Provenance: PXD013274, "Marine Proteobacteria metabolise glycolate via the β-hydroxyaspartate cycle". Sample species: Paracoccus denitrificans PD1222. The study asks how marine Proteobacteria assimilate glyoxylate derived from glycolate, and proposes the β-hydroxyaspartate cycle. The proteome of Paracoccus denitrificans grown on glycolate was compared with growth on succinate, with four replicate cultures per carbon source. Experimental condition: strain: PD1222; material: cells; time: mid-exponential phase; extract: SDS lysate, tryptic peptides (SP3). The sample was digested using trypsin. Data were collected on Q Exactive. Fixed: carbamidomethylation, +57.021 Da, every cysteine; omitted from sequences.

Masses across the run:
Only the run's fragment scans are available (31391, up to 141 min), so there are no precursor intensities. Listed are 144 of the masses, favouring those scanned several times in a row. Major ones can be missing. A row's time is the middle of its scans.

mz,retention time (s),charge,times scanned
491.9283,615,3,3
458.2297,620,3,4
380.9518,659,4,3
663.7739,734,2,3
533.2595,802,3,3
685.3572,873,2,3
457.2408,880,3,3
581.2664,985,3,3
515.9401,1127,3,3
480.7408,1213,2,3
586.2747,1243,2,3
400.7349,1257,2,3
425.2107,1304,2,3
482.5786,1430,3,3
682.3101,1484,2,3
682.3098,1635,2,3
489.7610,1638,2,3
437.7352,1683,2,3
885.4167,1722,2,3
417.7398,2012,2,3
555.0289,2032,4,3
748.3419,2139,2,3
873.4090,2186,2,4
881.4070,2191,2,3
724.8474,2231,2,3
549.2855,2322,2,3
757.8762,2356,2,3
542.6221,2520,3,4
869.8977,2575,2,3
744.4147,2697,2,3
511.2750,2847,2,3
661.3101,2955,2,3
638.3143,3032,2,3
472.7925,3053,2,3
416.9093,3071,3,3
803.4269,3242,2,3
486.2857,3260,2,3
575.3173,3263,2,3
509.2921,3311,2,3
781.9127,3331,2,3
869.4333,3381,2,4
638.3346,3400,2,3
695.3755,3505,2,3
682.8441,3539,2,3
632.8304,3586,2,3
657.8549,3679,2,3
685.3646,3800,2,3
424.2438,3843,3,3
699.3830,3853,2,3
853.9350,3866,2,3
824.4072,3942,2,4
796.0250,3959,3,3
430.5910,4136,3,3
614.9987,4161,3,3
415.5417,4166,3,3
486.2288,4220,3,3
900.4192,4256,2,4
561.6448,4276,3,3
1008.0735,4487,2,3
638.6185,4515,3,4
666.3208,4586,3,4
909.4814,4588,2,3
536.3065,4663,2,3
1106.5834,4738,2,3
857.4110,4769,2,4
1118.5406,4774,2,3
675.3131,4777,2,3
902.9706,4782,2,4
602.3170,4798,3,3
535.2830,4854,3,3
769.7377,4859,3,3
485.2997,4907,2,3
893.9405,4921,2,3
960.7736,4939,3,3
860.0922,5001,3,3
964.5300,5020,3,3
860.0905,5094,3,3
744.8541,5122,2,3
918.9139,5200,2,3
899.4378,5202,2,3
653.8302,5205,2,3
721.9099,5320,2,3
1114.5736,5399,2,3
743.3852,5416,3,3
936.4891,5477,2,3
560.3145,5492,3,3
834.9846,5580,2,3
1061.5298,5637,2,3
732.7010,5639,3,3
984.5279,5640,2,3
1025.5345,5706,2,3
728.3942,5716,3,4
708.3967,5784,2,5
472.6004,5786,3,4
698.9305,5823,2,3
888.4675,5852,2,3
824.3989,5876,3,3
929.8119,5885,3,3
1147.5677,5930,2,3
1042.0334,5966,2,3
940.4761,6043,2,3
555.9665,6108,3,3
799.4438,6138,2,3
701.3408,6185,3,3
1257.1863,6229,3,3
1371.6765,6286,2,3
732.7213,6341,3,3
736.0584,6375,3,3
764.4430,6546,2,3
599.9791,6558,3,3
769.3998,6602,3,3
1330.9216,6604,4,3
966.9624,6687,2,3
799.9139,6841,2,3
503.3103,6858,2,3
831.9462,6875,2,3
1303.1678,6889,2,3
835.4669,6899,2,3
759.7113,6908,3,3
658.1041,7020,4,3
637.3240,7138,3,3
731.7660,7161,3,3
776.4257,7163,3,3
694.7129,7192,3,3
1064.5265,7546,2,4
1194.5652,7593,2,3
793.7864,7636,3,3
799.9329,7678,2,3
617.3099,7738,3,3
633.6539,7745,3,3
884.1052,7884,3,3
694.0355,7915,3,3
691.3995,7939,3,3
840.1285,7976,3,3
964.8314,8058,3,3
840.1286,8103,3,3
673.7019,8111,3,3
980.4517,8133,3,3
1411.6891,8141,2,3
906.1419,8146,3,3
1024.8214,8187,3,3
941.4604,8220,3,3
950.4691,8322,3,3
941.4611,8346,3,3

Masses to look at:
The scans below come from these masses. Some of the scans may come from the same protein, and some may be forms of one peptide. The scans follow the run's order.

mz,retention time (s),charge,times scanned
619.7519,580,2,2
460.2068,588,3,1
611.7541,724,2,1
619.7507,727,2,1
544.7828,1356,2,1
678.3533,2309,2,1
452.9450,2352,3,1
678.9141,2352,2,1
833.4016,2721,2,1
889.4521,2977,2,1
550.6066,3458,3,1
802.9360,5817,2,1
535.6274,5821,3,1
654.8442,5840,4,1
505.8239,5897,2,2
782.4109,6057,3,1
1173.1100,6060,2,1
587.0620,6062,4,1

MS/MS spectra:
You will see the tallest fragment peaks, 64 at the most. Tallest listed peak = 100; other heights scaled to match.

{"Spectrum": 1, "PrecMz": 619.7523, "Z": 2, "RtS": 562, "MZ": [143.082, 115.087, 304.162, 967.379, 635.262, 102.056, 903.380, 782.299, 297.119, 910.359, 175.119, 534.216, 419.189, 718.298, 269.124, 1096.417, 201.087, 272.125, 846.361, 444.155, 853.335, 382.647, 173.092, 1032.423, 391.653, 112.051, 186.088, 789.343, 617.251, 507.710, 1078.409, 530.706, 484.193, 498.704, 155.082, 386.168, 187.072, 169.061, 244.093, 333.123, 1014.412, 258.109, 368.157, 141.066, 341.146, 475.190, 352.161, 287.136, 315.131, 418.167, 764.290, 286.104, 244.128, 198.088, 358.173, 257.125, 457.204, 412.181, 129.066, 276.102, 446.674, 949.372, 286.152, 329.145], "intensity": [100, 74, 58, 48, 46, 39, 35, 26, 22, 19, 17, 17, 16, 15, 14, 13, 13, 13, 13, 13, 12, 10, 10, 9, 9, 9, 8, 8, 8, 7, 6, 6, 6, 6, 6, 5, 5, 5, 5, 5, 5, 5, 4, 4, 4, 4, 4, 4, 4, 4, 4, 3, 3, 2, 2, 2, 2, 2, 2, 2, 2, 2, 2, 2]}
Matched peaks: y1 +R = 175.12, y2 +E = 304.16, y3 +D = 419.19, y4 +D = 534.22, y5 +T = 635.26, y6 +M[Oxidation] = 782.30, y6++ = 391.65, y7 +A = 853.34, y8 +G = 910.36, y9 +G = 967.38, y9++ = 484.19, y10 +E = 1096.42, b2 +AA = 143.08, b3 +E = 272.13, b4 +G = 329.15, b5 +G = 386.17, b6 +A = 457.20, y2-H2O = 286.15, y2-NH3 = 287.14, y5-H2O = 617.25, y6-CH4SO = 718.30, y6-H2O = 764.29, y6-H2O++ = 382.65, y7-CH4SO = 789.34, y7-H2O++ = 418.17, y8-CH4SO = 846.36, y8-H2O++ = 446.67, y9-CH4SO = 903.38, y9-H2O = 949.37, y9-H2O++ = 475.19, y10-CH4SO = 1032.42, y10-H2O = 1078.41, b5-H2O = 368.16, a2 = 115.09, a3 = 244.13, a5 = 358.17, internal GA = 129.07, internal EG-H2O = 169.06, internal AE-CO = 173.09, internal GGA = 186.09, internal EG = 187.07, internal AE = 201.09, internal EGG = 244.09, internal AEG = 258.11, internal GAM[Oxidation] = 276.10, internal AEGG = 315.13, internal GGAM[Oxidation] = 333.12, imm(E) = 102.06
Assignment: AAEGGAM[Oxidation]TDDER
Probability: 0.99
Source protein: DUF1013 domain-containing protein (Pden_2258, A1B4A6)

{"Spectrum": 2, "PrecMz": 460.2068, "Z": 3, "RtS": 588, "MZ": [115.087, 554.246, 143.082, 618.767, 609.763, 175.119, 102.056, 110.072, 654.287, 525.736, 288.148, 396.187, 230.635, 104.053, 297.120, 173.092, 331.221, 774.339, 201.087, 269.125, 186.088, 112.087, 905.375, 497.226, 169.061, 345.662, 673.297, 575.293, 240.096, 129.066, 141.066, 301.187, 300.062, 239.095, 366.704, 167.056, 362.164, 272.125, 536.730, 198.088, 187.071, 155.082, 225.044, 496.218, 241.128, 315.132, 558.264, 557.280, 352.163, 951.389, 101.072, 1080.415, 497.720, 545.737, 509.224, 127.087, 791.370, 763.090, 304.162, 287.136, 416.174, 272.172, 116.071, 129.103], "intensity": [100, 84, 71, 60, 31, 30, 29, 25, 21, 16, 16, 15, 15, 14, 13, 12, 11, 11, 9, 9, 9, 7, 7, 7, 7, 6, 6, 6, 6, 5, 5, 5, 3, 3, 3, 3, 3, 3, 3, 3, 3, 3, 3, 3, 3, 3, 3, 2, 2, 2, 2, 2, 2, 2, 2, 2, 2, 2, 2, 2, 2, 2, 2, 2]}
Against scan 1, the neutral mass is about 140.11 Da heavier. Shared peaks include that scan's b2, b3 and y1. Moved by the same mass, divided by the ion's charge: scan 1's y9++ to 554.25 (y10++ here).
Matched peaks: y1 +R = 175.12, y2 +R = 331.22, y3++ +E = 230.64, y4 +D = 575.29, y4++ = 288.15, y5++ +D = 345.66, y6 +T = 791.37, y6++ = 396.19, y8++ +AM = 497.23, y9++ +G = 525.74, y10++ +G = 554.25, y11++ +E = 618.77, y12++ +A = 654.29, b2 +AA = 143.08, b3 +E = 272.13, y4-H2O = 557.28, y4-NH3 = 558.26, y5-NH3 = 673.30, y6-NH3 = 774.34, y7-NH3 = 905.38, y10-NH3++ = 545.74, y11-H2O++ = 609.76, a2 = 115.09, internal GA-CO = 101.07, internal GA = 129.07, internal EG-H2O = 169.06, internal AE-CO = 173.09, internal GGA = 186.09, internal EG = 187.07, internal AE = 201.09, internal AEGG = 315.13, imm(E) = 102.06, imm(M) = 104.05, imm(R-NH3) = 112.09
Assignment: AAEGGAMTDDERR
Probability: 0.99
Source protein: DUF1013 domain-containing protein (Pden_2258, A1B4A6)

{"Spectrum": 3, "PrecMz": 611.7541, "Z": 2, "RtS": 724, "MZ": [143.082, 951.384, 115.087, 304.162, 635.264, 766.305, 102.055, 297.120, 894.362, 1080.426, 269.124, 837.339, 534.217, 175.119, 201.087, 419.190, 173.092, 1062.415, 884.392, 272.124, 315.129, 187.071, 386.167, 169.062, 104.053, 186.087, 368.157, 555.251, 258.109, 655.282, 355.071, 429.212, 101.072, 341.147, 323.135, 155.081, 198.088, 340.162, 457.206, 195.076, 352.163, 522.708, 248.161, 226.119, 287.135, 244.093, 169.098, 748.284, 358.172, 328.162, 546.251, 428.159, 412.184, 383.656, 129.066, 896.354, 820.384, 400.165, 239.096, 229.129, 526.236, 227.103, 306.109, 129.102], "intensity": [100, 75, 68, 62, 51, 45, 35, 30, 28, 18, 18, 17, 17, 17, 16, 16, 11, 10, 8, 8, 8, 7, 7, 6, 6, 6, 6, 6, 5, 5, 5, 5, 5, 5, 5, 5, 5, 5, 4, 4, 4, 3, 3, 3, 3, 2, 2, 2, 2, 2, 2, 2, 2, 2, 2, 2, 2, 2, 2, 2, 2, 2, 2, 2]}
Relative to scan 1, this peptide measures about 16.00 Da lighter. Recurring here: scan 1's b3, b5, b6, y1, y2, y3, y4 and y5. Shifted by that mass, divided by the ion's charge: that scan's y6 to 766.31, y6++ to 383.66, y7 to 837.34, y8 to 894.36, y9 to 951.38.
Matched peaks: y1 +R = 175.12, y2 +E = 304.16, y3 +D = 419.19, y4 +D = 534.22, y5 +T = 635.26, y6 +M = 766.31, y6++ = 383.66, y7 +A = 837.34, y8 +G = 894.36, y9 +G = 951.38, y10 +E = 1080.43, b2 +AA = 143.08, b3 +E = 272.12, b5 +GG = 386.17, b6 +A = 457.21, y2-NH3 = 287.14, y10-H2O = 1062.42, b5-H2O = 368.16, a2 = 115.09, a5 = 358.17, a6 = 429.21, internal GA-CO = 101.07, internal GA = 129.07, internal EG-H2O = 169.06, internal AE-CO = 173.09, internal GGA = 186.09, internal EG = 187.07, internal AE = 201.09, internal EGG = 244.09, internal AEG = 258.11, internal AEGG = 315.13, imm(E) = 102.06, imm(M) = 104.05
Assignment: AAEGGAMTDDER
Probability: 0.99
Source protein: DUF1013 domain-containing protein (Pden_2258, A1B4A6)

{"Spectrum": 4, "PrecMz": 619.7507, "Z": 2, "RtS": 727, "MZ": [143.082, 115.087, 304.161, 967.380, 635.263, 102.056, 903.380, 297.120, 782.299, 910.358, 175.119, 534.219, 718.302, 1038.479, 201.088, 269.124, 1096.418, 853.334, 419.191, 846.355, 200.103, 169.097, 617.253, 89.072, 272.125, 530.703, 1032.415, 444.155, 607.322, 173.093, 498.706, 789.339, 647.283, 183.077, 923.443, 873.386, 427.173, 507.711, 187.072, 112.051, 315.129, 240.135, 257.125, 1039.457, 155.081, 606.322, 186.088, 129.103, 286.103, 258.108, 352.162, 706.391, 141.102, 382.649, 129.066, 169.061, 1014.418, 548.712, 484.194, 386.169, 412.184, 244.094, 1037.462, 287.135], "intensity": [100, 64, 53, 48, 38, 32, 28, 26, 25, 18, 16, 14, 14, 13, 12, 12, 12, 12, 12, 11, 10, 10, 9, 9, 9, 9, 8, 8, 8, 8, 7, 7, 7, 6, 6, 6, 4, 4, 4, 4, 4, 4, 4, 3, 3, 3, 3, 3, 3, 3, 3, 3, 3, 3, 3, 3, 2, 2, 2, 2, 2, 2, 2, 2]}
Same precursor as scan 1, but 3 min later. Recurring here: that scan's y4, y5, y6, y7, y8, y9, y9++ and y10.
Matched peaks: y1 +R = 175.12, y2 +E = 304.16, y3 +D = 419.19, y4 +D = 534.22, y5 +T = 635.26, y6 +M[Oxidation] = 782.30, y7 +A = 853.33, y7++ = 427.17, y8 +G = 910.36, y9 +G = 967.38, y9++ = 484.19, y10 +E = 1096.42, y10++ = 548.71, b2 +AA = 143.08, b3 +E = 272.13, b5 +GG = 386.17, y2-NH3 = 287.14, y5-H2O = 617.25, y6-CH4SO = 718.30, y6-H2O++ = 382.65, y7-CH4SO = 789.34, y8-CH4SO = 846.36, y9-CH4SO = 903.38, a2 = 115.09, internal GA = 129.07, internal EG-H2O = 169.06, internal AE-CO = 173.09, internal AE-H2O = 183.08, internal GGA = 186.09, internal EG = 187.07, internal AE = 201.09, internal EGG = 244.09, internal AEG = 258.11, internal AEGG = 315.13, imm(E) = 102.06
Assignment: AAEGGAM[Oxidation]TDDER
Probability: 0.99
Source protein: DUF1013 domain-containing protein (Pden_2258, A1B4A6)

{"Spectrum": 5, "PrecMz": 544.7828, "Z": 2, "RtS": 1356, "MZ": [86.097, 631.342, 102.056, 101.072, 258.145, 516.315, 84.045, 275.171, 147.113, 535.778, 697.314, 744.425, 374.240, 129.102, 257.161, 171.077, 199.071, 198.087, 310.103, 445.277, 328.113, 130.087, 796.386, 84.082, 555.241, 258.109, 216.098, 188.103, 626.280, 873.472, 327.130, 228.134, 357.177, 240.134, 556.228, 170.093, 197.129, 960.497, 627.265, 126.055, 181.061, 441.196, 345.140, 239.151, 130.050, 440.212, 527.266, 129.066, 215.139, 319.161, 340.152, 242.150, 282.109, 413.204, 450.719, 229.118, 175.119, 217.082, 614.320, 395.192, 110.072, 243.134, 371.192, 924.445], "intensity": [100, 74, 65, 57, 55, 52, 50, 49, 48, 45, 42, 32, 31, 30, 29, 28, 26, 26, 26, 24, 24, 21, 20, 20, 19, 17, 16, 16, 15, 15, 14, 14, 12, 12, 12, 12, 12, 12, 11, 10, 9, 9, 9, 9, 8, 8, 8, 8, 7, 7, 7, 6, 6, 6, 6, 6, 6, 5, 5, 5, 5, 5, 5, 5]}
Matched peaks: y1 +K = 147.11, y2 +Q = 275.17, y3 +V = 374.24, y4 +A = 445.28, y5 +A = 516.32, y6 +D = 631.34, y7 +L = 744.43, y8 +E = 873.47, y9 +S = 960.50, b2 +QS = 216.10, b3 +E = 345.14, y1-H2O = 129.10, y1-NH3 = 130.09, y2-H2O = 257.16, y2-NH3 = 258.15, y6-NH3 = 614.32, b2-H2O = 198.09, b2-NH3 = 199.07, b3-H2O = 327.13, b3-NH3 = 328.11, b4-H2O = 440.21, b4-NH3 = 441.20, b5-H2O = 555.24, b5-NH3 = 556.23, b6-H2O = 626.28, b6-NH3 = 627.27, b7-H2O = 697.31, b8-H2O = 796.39, b9-H2O = 924.45, a1 = 101.07, a2 = 188.10, p-H2O++ = 535.78, internal EL-CO = 215.14, internal SE = 217.08, internal VQ = 228.13, internal LD = 229.12, internal AAV = 242.15, internal EL = 243.13, internal DAA = 258.11, internal DAAV = 357.18, internal LDAA = 371.19, imm(E-H2O) = 84.05, imm(K-NH3) = 84.08, imm(L/I) = 86.10, imm(E) = 102.06
Assignment: QSELDAAVQK
Probability: 0.99
Source protein: DUF1013 domain-containing protein (Pden_2258, A1B4A6)

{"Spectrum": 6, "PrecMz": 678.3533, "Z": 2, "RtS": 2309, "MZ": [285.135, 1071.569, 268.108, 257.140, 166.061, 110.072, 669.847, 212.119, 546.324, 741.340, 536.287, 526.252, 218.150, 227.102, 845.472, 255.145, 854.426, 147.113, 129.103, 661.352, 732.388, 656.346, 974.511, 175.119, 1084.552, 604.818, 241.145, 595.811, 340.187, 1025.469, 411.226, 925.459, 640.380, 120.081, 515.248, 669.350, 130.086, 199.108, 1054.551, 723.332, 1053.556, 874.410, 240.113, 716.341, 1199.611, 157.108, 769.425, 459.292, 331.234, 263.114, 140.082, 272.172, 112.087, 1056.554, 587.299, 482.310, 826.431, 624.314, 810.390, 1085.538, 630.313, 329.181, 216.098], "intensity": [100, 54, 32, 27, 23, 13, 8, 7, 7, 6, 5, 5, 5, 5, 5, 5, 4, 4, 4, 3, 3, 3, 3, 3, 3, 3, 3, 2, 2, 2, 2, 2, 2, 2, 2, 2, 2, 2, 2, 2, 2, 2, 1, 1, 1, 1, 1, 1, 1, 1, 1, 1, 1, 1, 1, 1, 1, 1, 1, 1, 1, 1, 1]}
Matched peaks: y1 +K = 147.11, y2 +A = 218.15, y3 +I = 331.23, y4 +Q = 459.29, y5 +S = 546.32, y6 +D = 661.35, y7 +A = 732.39, y8 +L = 845.47, y9 +E = 974.51, y10 +P = 1071.57, y10++ = 536.29, y11++ +H = 604.82, b2 +FH = 285.14, b5 +PEL = 624.31, b9 = 1025.47, y1-H2O = 129.10, y1-NH3 = 130.09, y10-H2O = 1053.56, y10-NH3 = 1054.55, y11-H2O++ = 595.81, a2 = 257.14, p-H2O++ = 669.35, internal PE-CO = 199.11, internal SQ = 216.10, internal PE = 227.10, internal SQI = 329.18, internal PEL = 340.19, internal PELA = 411.23, internal PELAD = 526.25, imm(H) = 110.07, imm(F) = 120.08
Assignment: FHPELADSQIAK
Probability: 0.99
Source protein: DUF1013 domain-containing protein (Pden_2258, A1B4A6)

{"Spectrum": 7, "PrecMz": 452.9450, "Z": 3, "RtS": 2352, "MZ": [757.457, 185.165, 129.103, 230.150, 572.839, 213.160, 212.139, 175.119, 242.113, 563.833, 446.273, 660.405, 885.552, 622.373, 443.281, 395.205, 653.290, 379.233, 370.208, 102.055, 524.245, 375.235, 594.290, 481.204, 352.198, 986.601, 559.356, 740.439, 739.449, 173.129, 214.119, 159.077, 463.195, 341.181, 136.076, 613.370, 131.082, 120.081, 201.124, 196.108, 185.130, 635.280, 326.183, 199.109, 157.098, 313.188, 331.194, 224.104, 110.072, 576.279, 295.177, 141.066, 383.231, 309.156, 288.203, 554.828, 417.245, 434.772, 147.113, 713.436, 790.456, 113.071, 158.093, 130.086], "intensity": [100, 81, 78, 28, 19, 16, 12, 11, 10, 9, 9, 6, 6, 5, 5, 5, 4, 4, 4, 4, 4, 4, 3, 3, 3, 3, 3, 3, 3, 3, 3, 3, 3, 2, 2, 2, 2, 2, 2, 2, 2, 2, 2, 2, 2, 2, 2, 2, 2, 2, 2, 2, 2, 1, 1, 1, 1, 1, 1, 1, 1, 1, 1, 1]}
Matched peaks: y1 +R = 175.12, y2 +I = 288.20, y3 +S = 375.24, y4 +A = 446.27, y5 +I = 559.36, y6 +T = 660.41, y7 +P = 757.46, y7++ = 379.23, y8 +K = 885.55, y8++ = 443.28, y9 +T = 986.60, y11++ +GT = 572.84, y12++ +V = 622.37, b2 +LV = 213.16, y1-NH3 = 158.09, y7-H2O = 739.45, y11-H2O++ = 563.83, y12-H2O++ = 613.37, a2 = 185.17, internal VG-CO = 129.10, internal GT-CO = 131.08, internal GT-H2O = 141.07, internal VG = 157.10, internal GT = 159.08, internal SI-CO = 173.13, internal IA = 185.13, internal PT = 199.11, internal SI = 201.12, internal TK-H2O = 212.14, internal TK = 230.15, internal PTIA = 383.23
Assignment: LVGTTKPTIASIR
Probability: 0.99
Source protein: DUF1013 domain-containing protein (Pden_2258, A1B4A6)
Likely co-fragmented peptide: EVHDLIEEGYR (3+), giving y3 = 395.21, b4 = 481.20, y4 = 524.25, b5 = 594.29, y5 = 653.29

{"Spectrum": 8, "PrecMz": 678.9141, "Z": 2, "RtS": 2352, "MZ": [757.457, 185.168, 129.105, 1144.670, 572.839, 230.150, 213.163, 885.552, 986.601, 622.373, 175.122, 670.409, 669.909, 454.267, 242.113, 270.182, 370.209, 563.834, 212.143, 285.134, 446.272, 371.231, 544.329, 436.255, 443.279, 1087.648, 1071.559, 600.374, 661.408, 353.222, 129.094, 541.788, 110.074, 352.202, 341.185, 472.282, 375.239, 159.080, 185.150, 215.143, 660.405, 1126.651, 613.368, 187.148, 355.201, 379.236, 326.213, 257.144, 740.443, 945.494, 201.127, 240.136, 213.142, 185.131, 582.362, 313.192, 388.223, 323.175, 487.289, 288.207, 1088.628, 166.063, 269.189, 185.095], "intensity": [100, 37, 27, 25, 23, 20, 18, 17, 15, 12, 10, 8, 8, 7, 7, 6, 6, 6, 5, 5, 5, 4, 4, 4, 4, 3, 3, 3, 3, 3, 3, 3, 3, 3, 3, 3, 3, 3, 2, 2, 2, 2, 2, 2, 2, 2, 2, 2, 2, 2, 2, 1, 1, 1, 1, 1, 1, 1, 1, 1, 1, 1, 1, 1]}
The same neutral mass as scan 7, in a different charge state and at about the same time. Shared peaks include that scan's y6, y7, y7++, y8, y8++, y9, y11++ and y12++.
Matched peaks: y1 +R = 175.12, y2 +I = 288.21, y3 +S = 375.24, y4 +A = 446.27, y6 +TI = 660.41, y7 +P = 757.46, y7++ = 379.24, y8 +K = 885.55, y8++ = 443.28, y9 +T = 986.60, y10 +T = 1087.65, y10++ = 544.33, y11 +G = 1144.67, y11++ = 572.84, y12++ +V = 622.37, b2 +LV = 213.16, b3 +G = 270.18, b4 +T = 371.23, b5 +T = 472.28, b6 +K = 600.37, y11-H2O = 1126.65, y11-H2O++ = 563.83, y12-H2O++ = 613.37, b4-H2O = 353.22, b5-H2O = 454.27, b6-H2O = 582.36, a2 = 185.17, p-H2O++ = 669.91, p-NH3++ = 670.41, internal TK = 230.15, internal GTTK = 388.22
Assignment: LVGTTKPTIASIR
Probability: 0.99
Source protein: DUF1013 domain-containing protein (Pden_2258, A1B4A6)

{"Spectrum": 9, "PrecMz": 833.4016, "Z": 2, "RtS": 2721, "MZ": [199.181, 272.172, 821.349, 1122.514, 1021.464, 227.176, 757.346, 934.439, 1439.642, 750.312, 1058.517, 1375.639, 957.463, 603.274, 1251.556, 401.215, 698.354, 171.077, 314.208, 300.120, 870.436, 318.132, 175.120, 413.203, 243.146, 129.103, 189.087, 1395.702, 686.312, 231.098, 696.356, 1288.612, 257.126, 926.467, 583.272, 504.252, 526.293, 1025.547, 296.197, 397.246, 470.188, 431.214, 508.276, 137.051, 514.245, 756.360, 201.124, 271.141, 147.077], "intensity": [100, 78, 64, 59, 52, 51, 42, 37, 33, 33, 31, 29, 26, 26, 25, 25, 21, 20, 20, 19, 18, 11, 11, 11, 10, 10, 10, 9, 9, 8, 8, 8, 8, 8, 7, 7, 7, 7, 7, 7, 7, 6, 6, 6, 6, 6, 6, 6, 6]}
Matched peaks: y1 +R = 175.12, y2 +P = 272.17, y3 +E = 401.22, y5 +SD = 603.27, y6 +M[Oxidation] = 750.31, y7 +A = 821.35, y8 +L = 934.44, y9 +S = 1021.46, y10 +T = 1122.51, y11 +E = 1251.56, y13 +ST = 1439.64, b2 +LL = 227.18, b3 +S = 314.21, y6-CH4SO = 686.31, y7-CH4SO = 757.35, y8-CH4SO = 870.44, y9-CH4SO = 957.46, y10-CH4SO = 1058.52, y12-CH4SO = 1288.61, y13-CH4SO = 1375.64, b3-H2O = 296.20, b4-H2O = 397.25, b5-H2O = 526.29, a2 = 199.18, internal ST-H2O = 171.08, internal ST = 189.09, internal LS = 201.12, internal TE = 231.10, internal STE-H2O = 300.12, internal STE = 318.13, internal LSTE = 431.21
Assignment: LLSTETSLAM[Oxidation]SDEPR
Probability: 0.99
Source protein: DUF1013 domain-containing protein (Pden_2258, A1B4A6)
Likely co-fragmented peptide: GGGVPCLVAVHQDATGK (2+), giving b4 = 271.14, y9 = 926.47, y10 = 1025.55, y13 = 1395.70

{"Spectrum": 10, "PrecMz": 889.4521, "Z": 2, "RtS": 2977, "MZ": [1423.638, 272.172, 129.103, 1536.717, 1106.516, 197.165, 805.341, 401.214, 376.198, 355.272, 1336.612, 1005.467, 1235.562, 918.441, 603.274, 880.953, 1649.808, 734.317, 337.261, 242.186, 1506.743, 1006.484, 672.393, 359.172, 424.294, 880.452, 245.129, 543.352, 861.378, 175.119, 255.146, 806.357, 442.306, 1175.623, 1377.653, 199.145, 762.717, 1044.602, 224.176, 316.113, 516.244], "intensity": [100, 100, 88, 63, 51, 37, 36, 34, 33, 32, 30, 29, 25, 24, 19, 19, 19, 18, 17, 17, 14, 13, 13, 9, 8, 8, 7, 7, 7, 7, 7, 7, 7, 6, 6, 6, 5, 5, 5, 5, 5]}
Against scan 9, this peptide measures about 112.10 Da heavier. Shared peaks include that scan's y1, y2, y3 and y5.
Matched peaks: y1 +R = 175.12, y2 +P = 272.17, y3 +E = 401.21, y4 +D = 516.24, y5 +S = 603.27, y6 +M = 734.32, y7 +A = 805.34, y8 +L = 918.44, y9 +S = 1005.47, y10 +T = 1106.52, y11 +E = 1235.56, y12 +T = 1336.61, y13 +S = 1423.64, y14 +L = 1536.72, y15 +L = 1649.81, b2 +KL = 242.19, b3 +L = 355.27, b4 +S = 442.31, b5 +T = 543.35, b6 +E = 672.39, b10 = 1044.60, b11 +M = 1175.62, b14 +SDE = 1506.74, y2-NH3 = 255.15, b2-H2O = 224.18, b3-H2O = 337.26, b4-H2O = 424.29, p-H2O++ = 880.45, p-NH3++ = 880.95
Assignment: KLLSTETSLAMSDEPR
Probability: 0.99
Source protein: DUF1013 domain-containing protein (Pden_2258, A1B4A6)

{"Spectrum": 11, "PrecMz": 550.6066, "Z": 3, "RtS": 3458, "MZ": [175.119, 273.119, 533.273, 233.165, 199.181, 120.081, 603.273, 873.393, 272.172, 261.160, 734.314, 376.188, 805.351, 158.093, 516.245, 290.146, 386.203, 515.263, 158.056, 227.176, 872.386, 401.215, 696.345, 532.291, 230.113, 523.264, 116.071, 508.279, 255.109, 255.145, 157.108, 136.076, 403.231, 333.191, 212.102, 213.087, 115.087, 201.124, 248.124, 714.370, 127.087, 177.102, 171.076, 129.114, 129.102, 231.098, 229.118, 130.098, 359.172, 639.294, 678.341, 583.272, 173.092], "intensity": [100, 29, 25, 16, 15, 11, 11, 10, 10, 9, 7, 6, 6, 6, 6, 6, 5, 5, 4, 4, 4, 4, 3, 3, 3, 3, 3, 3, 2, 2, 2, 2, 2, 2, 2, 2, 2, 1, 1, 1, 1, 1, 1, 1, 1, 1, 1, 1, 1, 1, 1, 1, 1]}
Compared with scan 9, this peptide measures about 15.99 Da lighter. Recurring here: that scan's b2, y1, y2, y3 and y5. Shifted by that mass: scan 9's y6 to 734.31, y7 to 805.35.
Matched peaks: y1 +R = 175.12, y2 +P = 272.17, y3 +E = 401.22, y4 +D = 516.25, y5 +S = 603.27, y6 +M = 734.31, y7 +A = 805.35, b2 +LL = 227.18, y1-H2O = 157.11, y1-NH3 = 158.09, y2-NH3 = 255.15, b7-H2O = 714.37, a2 = 199.18, internal LS = 201.12, internal TE-H2O = 213.09, internal TE = 231.10, imm(R) = 129.11
Assignment: LLSTETSLAMSDEPR
Probability: 0.99
Source protein: DUF1013 domain-containing protein (Pden_2258, A1B4A6)

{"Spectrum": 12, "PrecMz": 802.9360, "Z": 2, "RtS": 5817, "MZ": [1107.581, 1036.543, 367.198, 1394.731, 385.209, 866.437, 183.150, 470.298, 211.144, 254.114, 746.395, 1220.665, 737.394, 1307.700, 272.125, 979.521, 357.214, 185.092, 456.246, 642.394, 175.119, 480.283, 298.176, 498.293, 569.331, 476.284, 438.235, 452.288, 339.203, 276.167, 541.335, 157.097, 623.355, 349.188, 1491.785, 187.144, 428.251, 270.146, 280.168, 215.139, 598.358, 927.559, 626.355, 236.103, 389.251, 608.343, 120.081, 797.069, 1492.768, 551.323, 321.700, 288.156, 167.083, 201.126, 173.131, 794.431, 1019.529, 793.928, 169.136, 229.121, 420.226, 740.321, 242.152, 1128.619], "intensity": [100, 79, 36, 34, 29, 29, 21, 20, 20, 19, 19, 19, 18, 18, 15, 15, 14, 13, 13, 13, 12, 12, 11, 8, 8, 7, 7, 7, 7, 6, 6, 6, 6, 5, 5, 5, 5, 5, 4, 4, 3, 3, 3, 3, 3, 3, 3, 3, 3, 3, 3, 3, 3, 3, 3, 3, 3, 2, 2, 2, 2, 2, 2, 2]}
Matched peaks: y1 +R = 175.12, y2 +T = 276.17, y3 +L = 389.25, y4 +S = 476.28, y5 +F = 623.36, y6 +N = 737.39, y7 +E = 866.44, y8 +L = 979.52, y9 +G = 1036.54, y10 +A = 1107.58, y11 +I = 1220.67, y12 +S = 1307.70, y13 +S = 1394.73, y14 +P = 1491.79, y14++ = 746.40, b2 +LP = 211.14, b3 +S = 298.18, b4 +S = 385.21, b5 +I = 498.29, b6 +A = 569.33, b7 +G = 626.36, b3-H2O = 280.17, b4-H2O = 367.20, b5-H2O = 480.28, b6-H2O = 551.32, b7-H2O = 608.34, a2 = 183.15, a4 = 357.21, a5 = 470.30, a6 = 541.34, a7 = 598.36, p-H2O++ = 793.93, p-NH3++ = 794.43, internal PS-CO = 157.10, internal PS-H2O = 167.08, internal SI-CO = 173.13, internal PS = 185.09, internal LT-CO = 187.14, internal SI = 201.13, internal LT = 215.14, internal IAG = 242.15, internal PSS-H2O = 254.11, internal SSI-H2O = 270.15, internal PSS = 272.13, internal SSI = 288.16, internal PSSIA = 456.25, imm(F) = 120.08
Assignment: LPSSIAGLENFSLTR
Probability: 0.99
Source protein: DUF1013 domain-containing protein (Pden_2258, A1B4A6)

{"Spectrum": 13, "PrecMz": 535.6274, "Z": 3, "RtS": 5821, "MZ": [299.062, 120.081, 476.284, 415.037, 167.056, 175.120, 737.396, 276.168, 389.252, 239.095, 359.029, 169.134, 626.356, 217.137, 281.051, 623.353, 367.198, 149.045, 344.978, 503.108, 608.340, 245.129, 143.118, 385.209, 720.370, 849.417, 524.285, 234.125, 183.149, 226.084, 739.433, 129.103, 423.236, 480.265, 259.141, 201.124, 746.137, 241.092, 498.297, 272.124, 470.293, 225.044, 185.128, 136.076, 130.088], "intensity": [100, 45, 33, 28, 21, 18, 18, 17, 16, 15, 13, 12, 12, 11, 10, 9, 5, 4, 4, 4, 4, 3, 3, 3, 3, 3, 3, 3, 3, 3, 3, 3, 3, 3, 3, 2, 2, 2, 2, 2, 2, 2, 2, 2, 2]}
The same neutral mass as scan 12, in a different charge state and at about the same time. The peaks in common include that scan's b5, b7, y1, y2, y3, y4, y5 and y6.
Matched peaks: y1 +R = 175.12, y2 +T = 276.17, y3 +L = 389.25, y4 +S = 476.28, y5 +F = 623.35, y6 +N = 737.40, b4 = 385.21, b5 +I = 498.30, b7 +AG = 626.36, b8 +L = 739.43, y2-NH3 = 259.14, y6-NH3 = 720.37, y7-NH3 = 849.42, b4-H2O = 367.20, b7-H2O = 608.34, a2 = 183.15, internal IA = 185.13, internal SI = 201.12, internal PSS = 272.12, imm(F) = 120.08
Assignment: LPSSIAGLENFSLTR
Probability: 0.99
Source protein: DUF1013 domain-containing protein (Pden_2258, A1B4A6)

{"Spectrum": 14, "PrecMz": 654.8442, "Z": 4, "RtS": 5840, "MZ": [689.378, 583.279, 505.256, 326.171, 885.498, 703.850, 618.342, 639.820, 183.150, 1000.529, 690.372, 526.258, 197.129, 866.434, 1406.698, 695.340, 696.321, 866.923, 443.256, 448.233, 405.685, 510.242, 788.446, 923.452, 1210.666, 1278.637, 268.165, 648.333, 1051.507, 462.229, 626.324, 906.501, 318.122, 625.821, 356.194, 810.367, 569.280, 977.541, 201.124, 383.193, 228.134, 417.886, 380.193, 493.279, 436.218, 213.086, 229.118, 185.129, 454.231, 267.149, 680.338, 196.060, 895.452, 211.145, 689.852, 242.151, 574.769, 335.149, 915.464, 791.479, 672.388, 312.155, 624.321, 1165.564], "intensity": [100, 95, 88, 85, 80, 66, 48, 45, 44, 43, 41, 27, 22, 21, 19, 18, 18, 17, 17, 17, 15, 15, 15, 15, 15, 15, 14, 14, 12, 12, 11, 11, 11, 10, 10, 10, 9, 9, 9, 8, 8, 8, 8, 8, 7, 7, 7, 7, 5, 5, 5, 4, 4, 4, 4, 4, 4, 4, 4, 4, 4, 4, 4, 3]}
Matched peaks: y2 +CR = 335.15, y3 +L = 448.23, y4 +G = 505.26, y5 +L = 618.34, y6 +A = 689.38, y7 +V = 788.45, y8 +P = 885.50, y8++ = 443.26, y9 +D = 1000.53, y11 +PI = 1210.67, b4 = 510.24, b5 +W = 696.32, b6 +N = 810.37, b6++ = 405.69, b7 +I = 923.45, b7++ = 462.23, b8 +Q = 1051.51, b8++ = 526.26, b9 +N = 1165.56, b9++ = 583.28, b10 +I = 1278.64, b10++ = 639.82, b11 +Q = 1406.70, b11++ = 703.85, b14++ +PID = 866.43, y2-NH3 = 318.12, b9-NH3++ = 574.77, b11-NH3++ = 695.34, a7 = 895.45, internal PI-CO = 183.15, internal AL = 185.13, internal PV = 197.13, internal ID-CO = 201.12, internal PI = 211.15, internal DP = 213.09, internal NI = 228.13, internal ID = 229.12, internal IQ = 242.15, internal PVA = 268.17, internal DPV = 312.16, internal PID = 326.17, internal NIQ = 356.19, internal DPVA = 383.19, internal QPID = 454.23
Assignment: DRTHWNIQNIQPIDPVALGLCR
Probability: 0.99
Source protein: DUF1013 domain-containing protein (Pden_2258, A1B4A6)

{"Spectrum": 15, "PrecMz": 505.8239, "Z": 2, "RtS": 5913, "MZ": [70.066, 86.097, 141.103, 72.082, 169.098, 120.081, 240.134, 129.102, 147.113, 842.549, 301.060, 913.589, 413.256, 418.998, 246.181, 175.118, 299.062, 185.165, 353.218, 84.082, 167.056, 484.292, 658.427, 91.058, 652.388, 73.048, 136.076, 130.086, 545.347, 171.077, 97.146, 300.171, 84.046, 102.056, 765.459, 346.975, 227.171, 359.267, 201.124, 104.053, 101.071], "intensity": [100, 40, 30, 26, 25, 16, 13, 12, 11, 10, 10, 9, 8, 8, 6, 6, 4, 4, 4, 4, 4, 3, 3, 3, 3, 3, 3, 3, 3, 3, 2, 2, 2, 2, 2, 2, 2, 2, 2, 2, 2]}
Matched peaks: y1 +K = 147.11, y2 +V = 246.18, y3 +L = 359.27, y4 +W = 545.35, y5 +L = 658.43, y7 +AI = 842.55, y8 +A = 913.59, b2 +PA = 169.10, b3 +A = 240.13, b4 +I = 353.22, b6 +LW = 652.39, b7 +L = 765.46, y1-H2O = 129.10, y1-NH3 = 130.09, a2 = 141.10, internal LW = 300.17, internal ILW = 413.26, internal AILW = 484.29, imm(P) = 70.07, imm(V) = 72.08, imm(K-NH3) = 84.08, imm(L/I) = 86.10
Assignment: PAAILWLVK
Probability: 0.99
Source protein: DUF1013 domain-containing protein (Pden_2258, A1B4A6)

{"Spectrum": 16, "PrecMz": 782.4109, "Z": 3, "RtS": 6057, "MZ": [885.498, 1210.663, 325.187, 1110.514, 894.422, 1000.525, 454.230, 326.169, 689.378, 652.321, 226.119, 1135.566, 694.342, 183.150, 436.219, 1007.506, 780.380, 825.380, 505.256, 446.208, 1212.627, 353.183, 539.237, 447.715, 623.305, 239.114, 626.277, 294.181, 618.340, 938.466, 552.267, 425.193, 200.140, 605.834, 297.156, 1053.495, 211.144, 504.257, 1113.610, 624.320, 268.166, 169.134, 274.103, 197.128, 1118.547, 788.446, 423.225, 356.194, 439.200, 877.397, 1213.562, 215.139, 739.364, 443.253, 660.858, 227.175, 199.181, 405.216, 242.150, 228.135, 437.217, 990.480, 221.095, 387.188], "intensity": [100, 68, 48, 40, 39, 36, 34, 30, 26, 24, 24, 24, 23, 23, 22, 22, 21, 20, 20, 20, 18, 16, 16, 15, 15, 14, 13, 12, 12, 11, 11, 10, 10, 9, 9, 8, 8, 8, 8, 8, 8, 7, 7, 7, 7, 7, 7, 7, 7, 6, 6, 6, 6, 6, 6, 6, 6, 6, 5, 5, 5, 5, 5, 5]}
Compared with scan 14, this peptide measures about 271.14 Da lighter. The peaks in common include scan 14's y4, y5, y6, y7, y8, y8++, y9 and y11. Shifted by that mass: that scan's b5 to 425.19 (b3 here), b6 to 539.24 (b4 here), b7 to 652.32 (b5 here), b8 to 780.38 (b6 here), b9 to 894.42 (b7 here).
Matched peaks: y4 = 505.26, y5 +L = 618.34, y6 +A = 689.38, y7 +V = 788.45, y8 +P = 885.50, y8++ = 443.25, y9 +D = 1000.53, y10 +I = 1113.61, y11 +P = 1210.66, y11++ = 605.83, b2 +TH = 239.11, b3 +W = 425.19, b4 +N = 539.24, b5 +I = 652.32, b6 +Q = 780.38, b7 +N = 894.42, b7++ = 447.72, b8 +I = 1007.51, b8++ = 504.26, b9 +Q = 1135.57, y12-H2O++ = 660.86, b7-NH3 = 877.40, b7-NH3++ = 439.20, b8-NH3 = 990.48, b9-NH3 = 1118.55, internal PV-CO = 169.13, internal PI-CO = 183.15, internal PV = 197.13, internal NI-CO = 200.14, internal PI = 211.14, internal QP = 226.12, internal NI = 228.14, internal IQ = 242.15, internal PVA = 268.17, internal PID = 326.17, internal NIQ = 356.19, internal PIDP = 423.23, internal QPID = 454.23
Assignment: THWNIQNIQPIDPVALGLCR
Probability: 0.99
Source protein: DUF1013 domain-containing protein (Pden_2258, A1B4A6)

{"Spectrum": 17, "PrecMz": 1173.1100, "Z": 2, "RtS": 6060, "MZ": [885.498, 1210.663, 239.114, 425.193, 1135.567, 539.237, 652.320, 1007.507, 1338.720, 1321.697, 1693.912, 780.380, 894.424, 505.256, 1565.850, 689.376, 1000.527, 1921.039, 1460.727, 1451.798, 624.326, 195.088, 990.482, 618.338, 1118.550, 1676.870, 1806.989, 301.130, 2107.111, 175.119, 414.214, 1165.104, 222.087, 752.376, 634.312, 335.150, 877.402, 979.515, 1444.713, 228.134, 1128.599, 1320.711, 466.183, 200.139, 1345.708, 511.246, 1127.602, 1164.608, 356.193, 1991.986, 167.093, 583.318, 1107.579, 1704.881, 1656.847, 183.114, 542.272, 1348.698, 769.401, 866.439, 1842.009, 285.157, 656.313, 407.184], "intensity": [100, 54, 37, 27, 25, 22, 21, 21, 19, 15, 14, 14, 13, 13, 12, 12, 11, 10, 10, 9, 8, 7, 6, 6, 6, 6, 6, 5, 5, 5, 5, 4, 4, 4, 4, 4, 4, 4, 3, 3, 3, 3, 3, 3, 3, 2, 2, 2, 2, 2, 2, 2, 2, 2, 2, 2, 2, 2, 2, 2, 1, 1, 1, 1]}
Same neutral mass as scan 16, in a different charge state and at about the same time. The peaks in common include scan 16's b8, b9, y4, y5, y6, y8, y9 and y11.
Matched peaks: y1 +R = 175.12, y2 +C = 335.15, y4 +GL = 505.26, y5 +L = 618.34, y6 +A = 689.38, y8 +PV = 885.50, y9 +D = 1000.53, y11 +PI = 1210.66, y12 +Q = 1338.72, y13 +I = 1451.80, y14 +N = 1565.85, y15 +Q = 1693.91, y16 +I = 1806.99, y17 +N = 1921.04, y18 +W = 2107.11, b2 +TH = 239.11, b3 +W = 425.19, b4 +N = 539.24, b5 +I = 652.32, b6 +Q = 780.38, b7 +N = 894.42, b8 +I = 1007.51, b9 +Q = 1135.57, b11 +PI = 1345.71, b12 +D = 1460.73, b14 +PV = 1656.85, y12-H2O = 1320.71, y12-NH3 = 1321.70, y15-NH3 = 1676.87, b3-H2O = 407.18, b5-H2O = 634.31, b7-NH3 = 877.40, b8-NH3 = 990.48, a5 = 624.33, a8 = 979.52, p-NH3++ = 1164.61, internal NI-CO = 200.14, internal NI = 228.13, internal WN = 301.13, internal NIQ = 356.19, internal WNI = 414.21, internal WNIQ = 542.27, p-NH3++ isotope = 1165.10
Assignment: THWNIQNIQPIDPVALGLCR
Probability: 0.99
Source protein: DUF1013 domain-containing protein (Pden_2258, A1B4A6)

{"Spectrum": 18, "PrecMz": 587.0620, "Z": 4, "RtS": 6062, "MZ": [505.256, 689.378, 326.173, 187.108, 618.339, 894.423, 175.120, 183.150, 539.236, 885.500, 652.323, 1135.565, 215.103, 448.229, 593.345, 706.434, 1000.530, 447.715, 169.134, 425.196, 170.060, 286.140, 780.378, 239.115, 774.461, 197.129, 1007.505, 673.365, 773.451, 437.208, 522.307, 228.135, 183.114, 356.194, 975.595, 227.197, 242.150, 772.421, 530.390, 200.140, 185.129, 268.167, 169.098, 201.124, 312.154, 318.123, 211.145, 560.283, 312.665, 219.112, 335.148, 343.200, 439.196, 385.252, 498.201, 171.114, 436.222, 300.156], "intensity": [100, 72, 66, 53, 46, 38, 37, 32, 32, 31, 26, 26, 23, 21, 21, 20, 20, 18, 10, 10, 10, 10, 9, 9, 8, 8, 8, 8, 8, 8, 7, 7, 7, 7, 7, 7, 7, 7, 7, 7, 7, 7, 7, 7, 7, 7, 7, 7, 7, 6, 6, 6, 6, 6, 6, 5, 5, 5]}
The same neutral mass as scan 16, at another charge and at about the same time. Shared peaks include that scan's b7++, b8, b9, y4, y5, y6, y8 and y9.
Matched peaks: y1 +R = 175.12, y2 +C = 335.15, y3 +L = 448.23, y4 +G = 505.26, y5 +L = 618.34, y6 +A = 689.38, y8 +PV = 885.50, y9 +D = 1000.53, b2 +TH = 239.12, b3 +W = 425.20, b4 +N = 539.24, b5 +I = 652.32, b6 +Q = 780.38, b7 +N = 894.42, b7++ = 447.72, b8 +I = 1007.51, b9 +Q = 1135.57, y2-NH3 = 318.12, b7-NH3++ = 439.20, internal PV-CO = 169.13, internal VA = 171.11, internal PI-CO = 183.15, internal AL = 185.13, internal PV = 197.13, internal NI-CO = 200.14, internal PI = 211.15, internal NI = 228.14, internal IQ = 242.15, internal PVA = 268.17, internal DPV = 312.15, internal PID = 326.17, internal NIQ = 356.19
Assignment: THWNIQNIQPIDPVALGLCR
Probability: 0.99
Source protein: DUF1013 domain-containing protein (Pden_2258, A1B4A6)

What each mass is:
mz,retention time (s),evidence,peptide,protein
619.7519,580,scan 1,AAEGGAM[Oxidation]TDDER,DUF1013 domain-containing protein (A1B4A6)
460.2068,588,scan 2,AAEGGAMTDDERR,DUF1013 domain-containing protein (A1B4A6)
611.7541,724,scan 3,AAEGGAMTDDER,DUF1013 domain-containing protein (A1B4A6)
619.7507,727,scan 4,AAEGGAM[Oxidation]TDDER,DUF1013 domain-containing protein (A1B4A6)
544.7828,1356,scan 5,QSELDAAVQK,DUF1013 domain-containing protein (A1B4A6)
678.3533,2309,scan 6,FHPELADSQIAK,DUF1013 domain-containing protein (A1B4A6)
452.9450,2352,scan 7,LVGTTKPTIASIR,DUF1013 domain-containing protein (A1B4A6)
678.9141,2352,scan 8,LVGTTKPTIASIR,DUF1013 domain-containing protein (A1B4A6)
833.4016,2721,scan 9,LLSTETSLAM[Oxidation]SDEPR,DUF1013 domain-containing protein (A1B4A6)
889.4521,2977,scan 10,KLLSTETSLAMSDEPR,DUF1013 domain-containing protein (A1B4A6)
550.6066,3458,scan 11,LLSTETSLAMSDEPR,DUF1013 domain-containing protein (A1B4A6)
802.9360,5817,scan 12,LPSSIAGLENFSLTR,DUF1013 domain-containing protein (A1B4A6)
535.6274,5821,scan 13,LPSSIAGLENFSLTR,DUF1013 domain-containing protein (A1B4A6)
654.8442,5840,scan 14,DRTHWNIQNIQPIDPVALGLCR,DUF1013 domain-containing protein (A1B4A6)
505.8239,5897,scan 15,PAAILWLVK,DUF1013 domain-containing protein (A1B4A6)
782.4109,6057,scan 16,THWNIQNIQPIDPVALGLCR,DUF1013 domain-containing protein (A1B4A6)
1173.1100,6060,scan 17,THWNIQNIQPIDPVALGLCR,DUF1013 domain-containing protein (A1B4A6)
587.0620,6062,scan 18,THWNIQNIQPIDPVALGLCR,DUF1013 domain-containing protein (A1B4A6)

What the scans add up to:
- Scans 1, 2, 3, 4, 5, 6, 7, 8, 9, 10, 11, 12, 13, 14, 15, 16, 17 and 18: 11 peptides of DUF1013 domain-containing protein (Pden_2258, A1B4A6). These scans cover residues 104-169 and 175-218 of its 248 residues.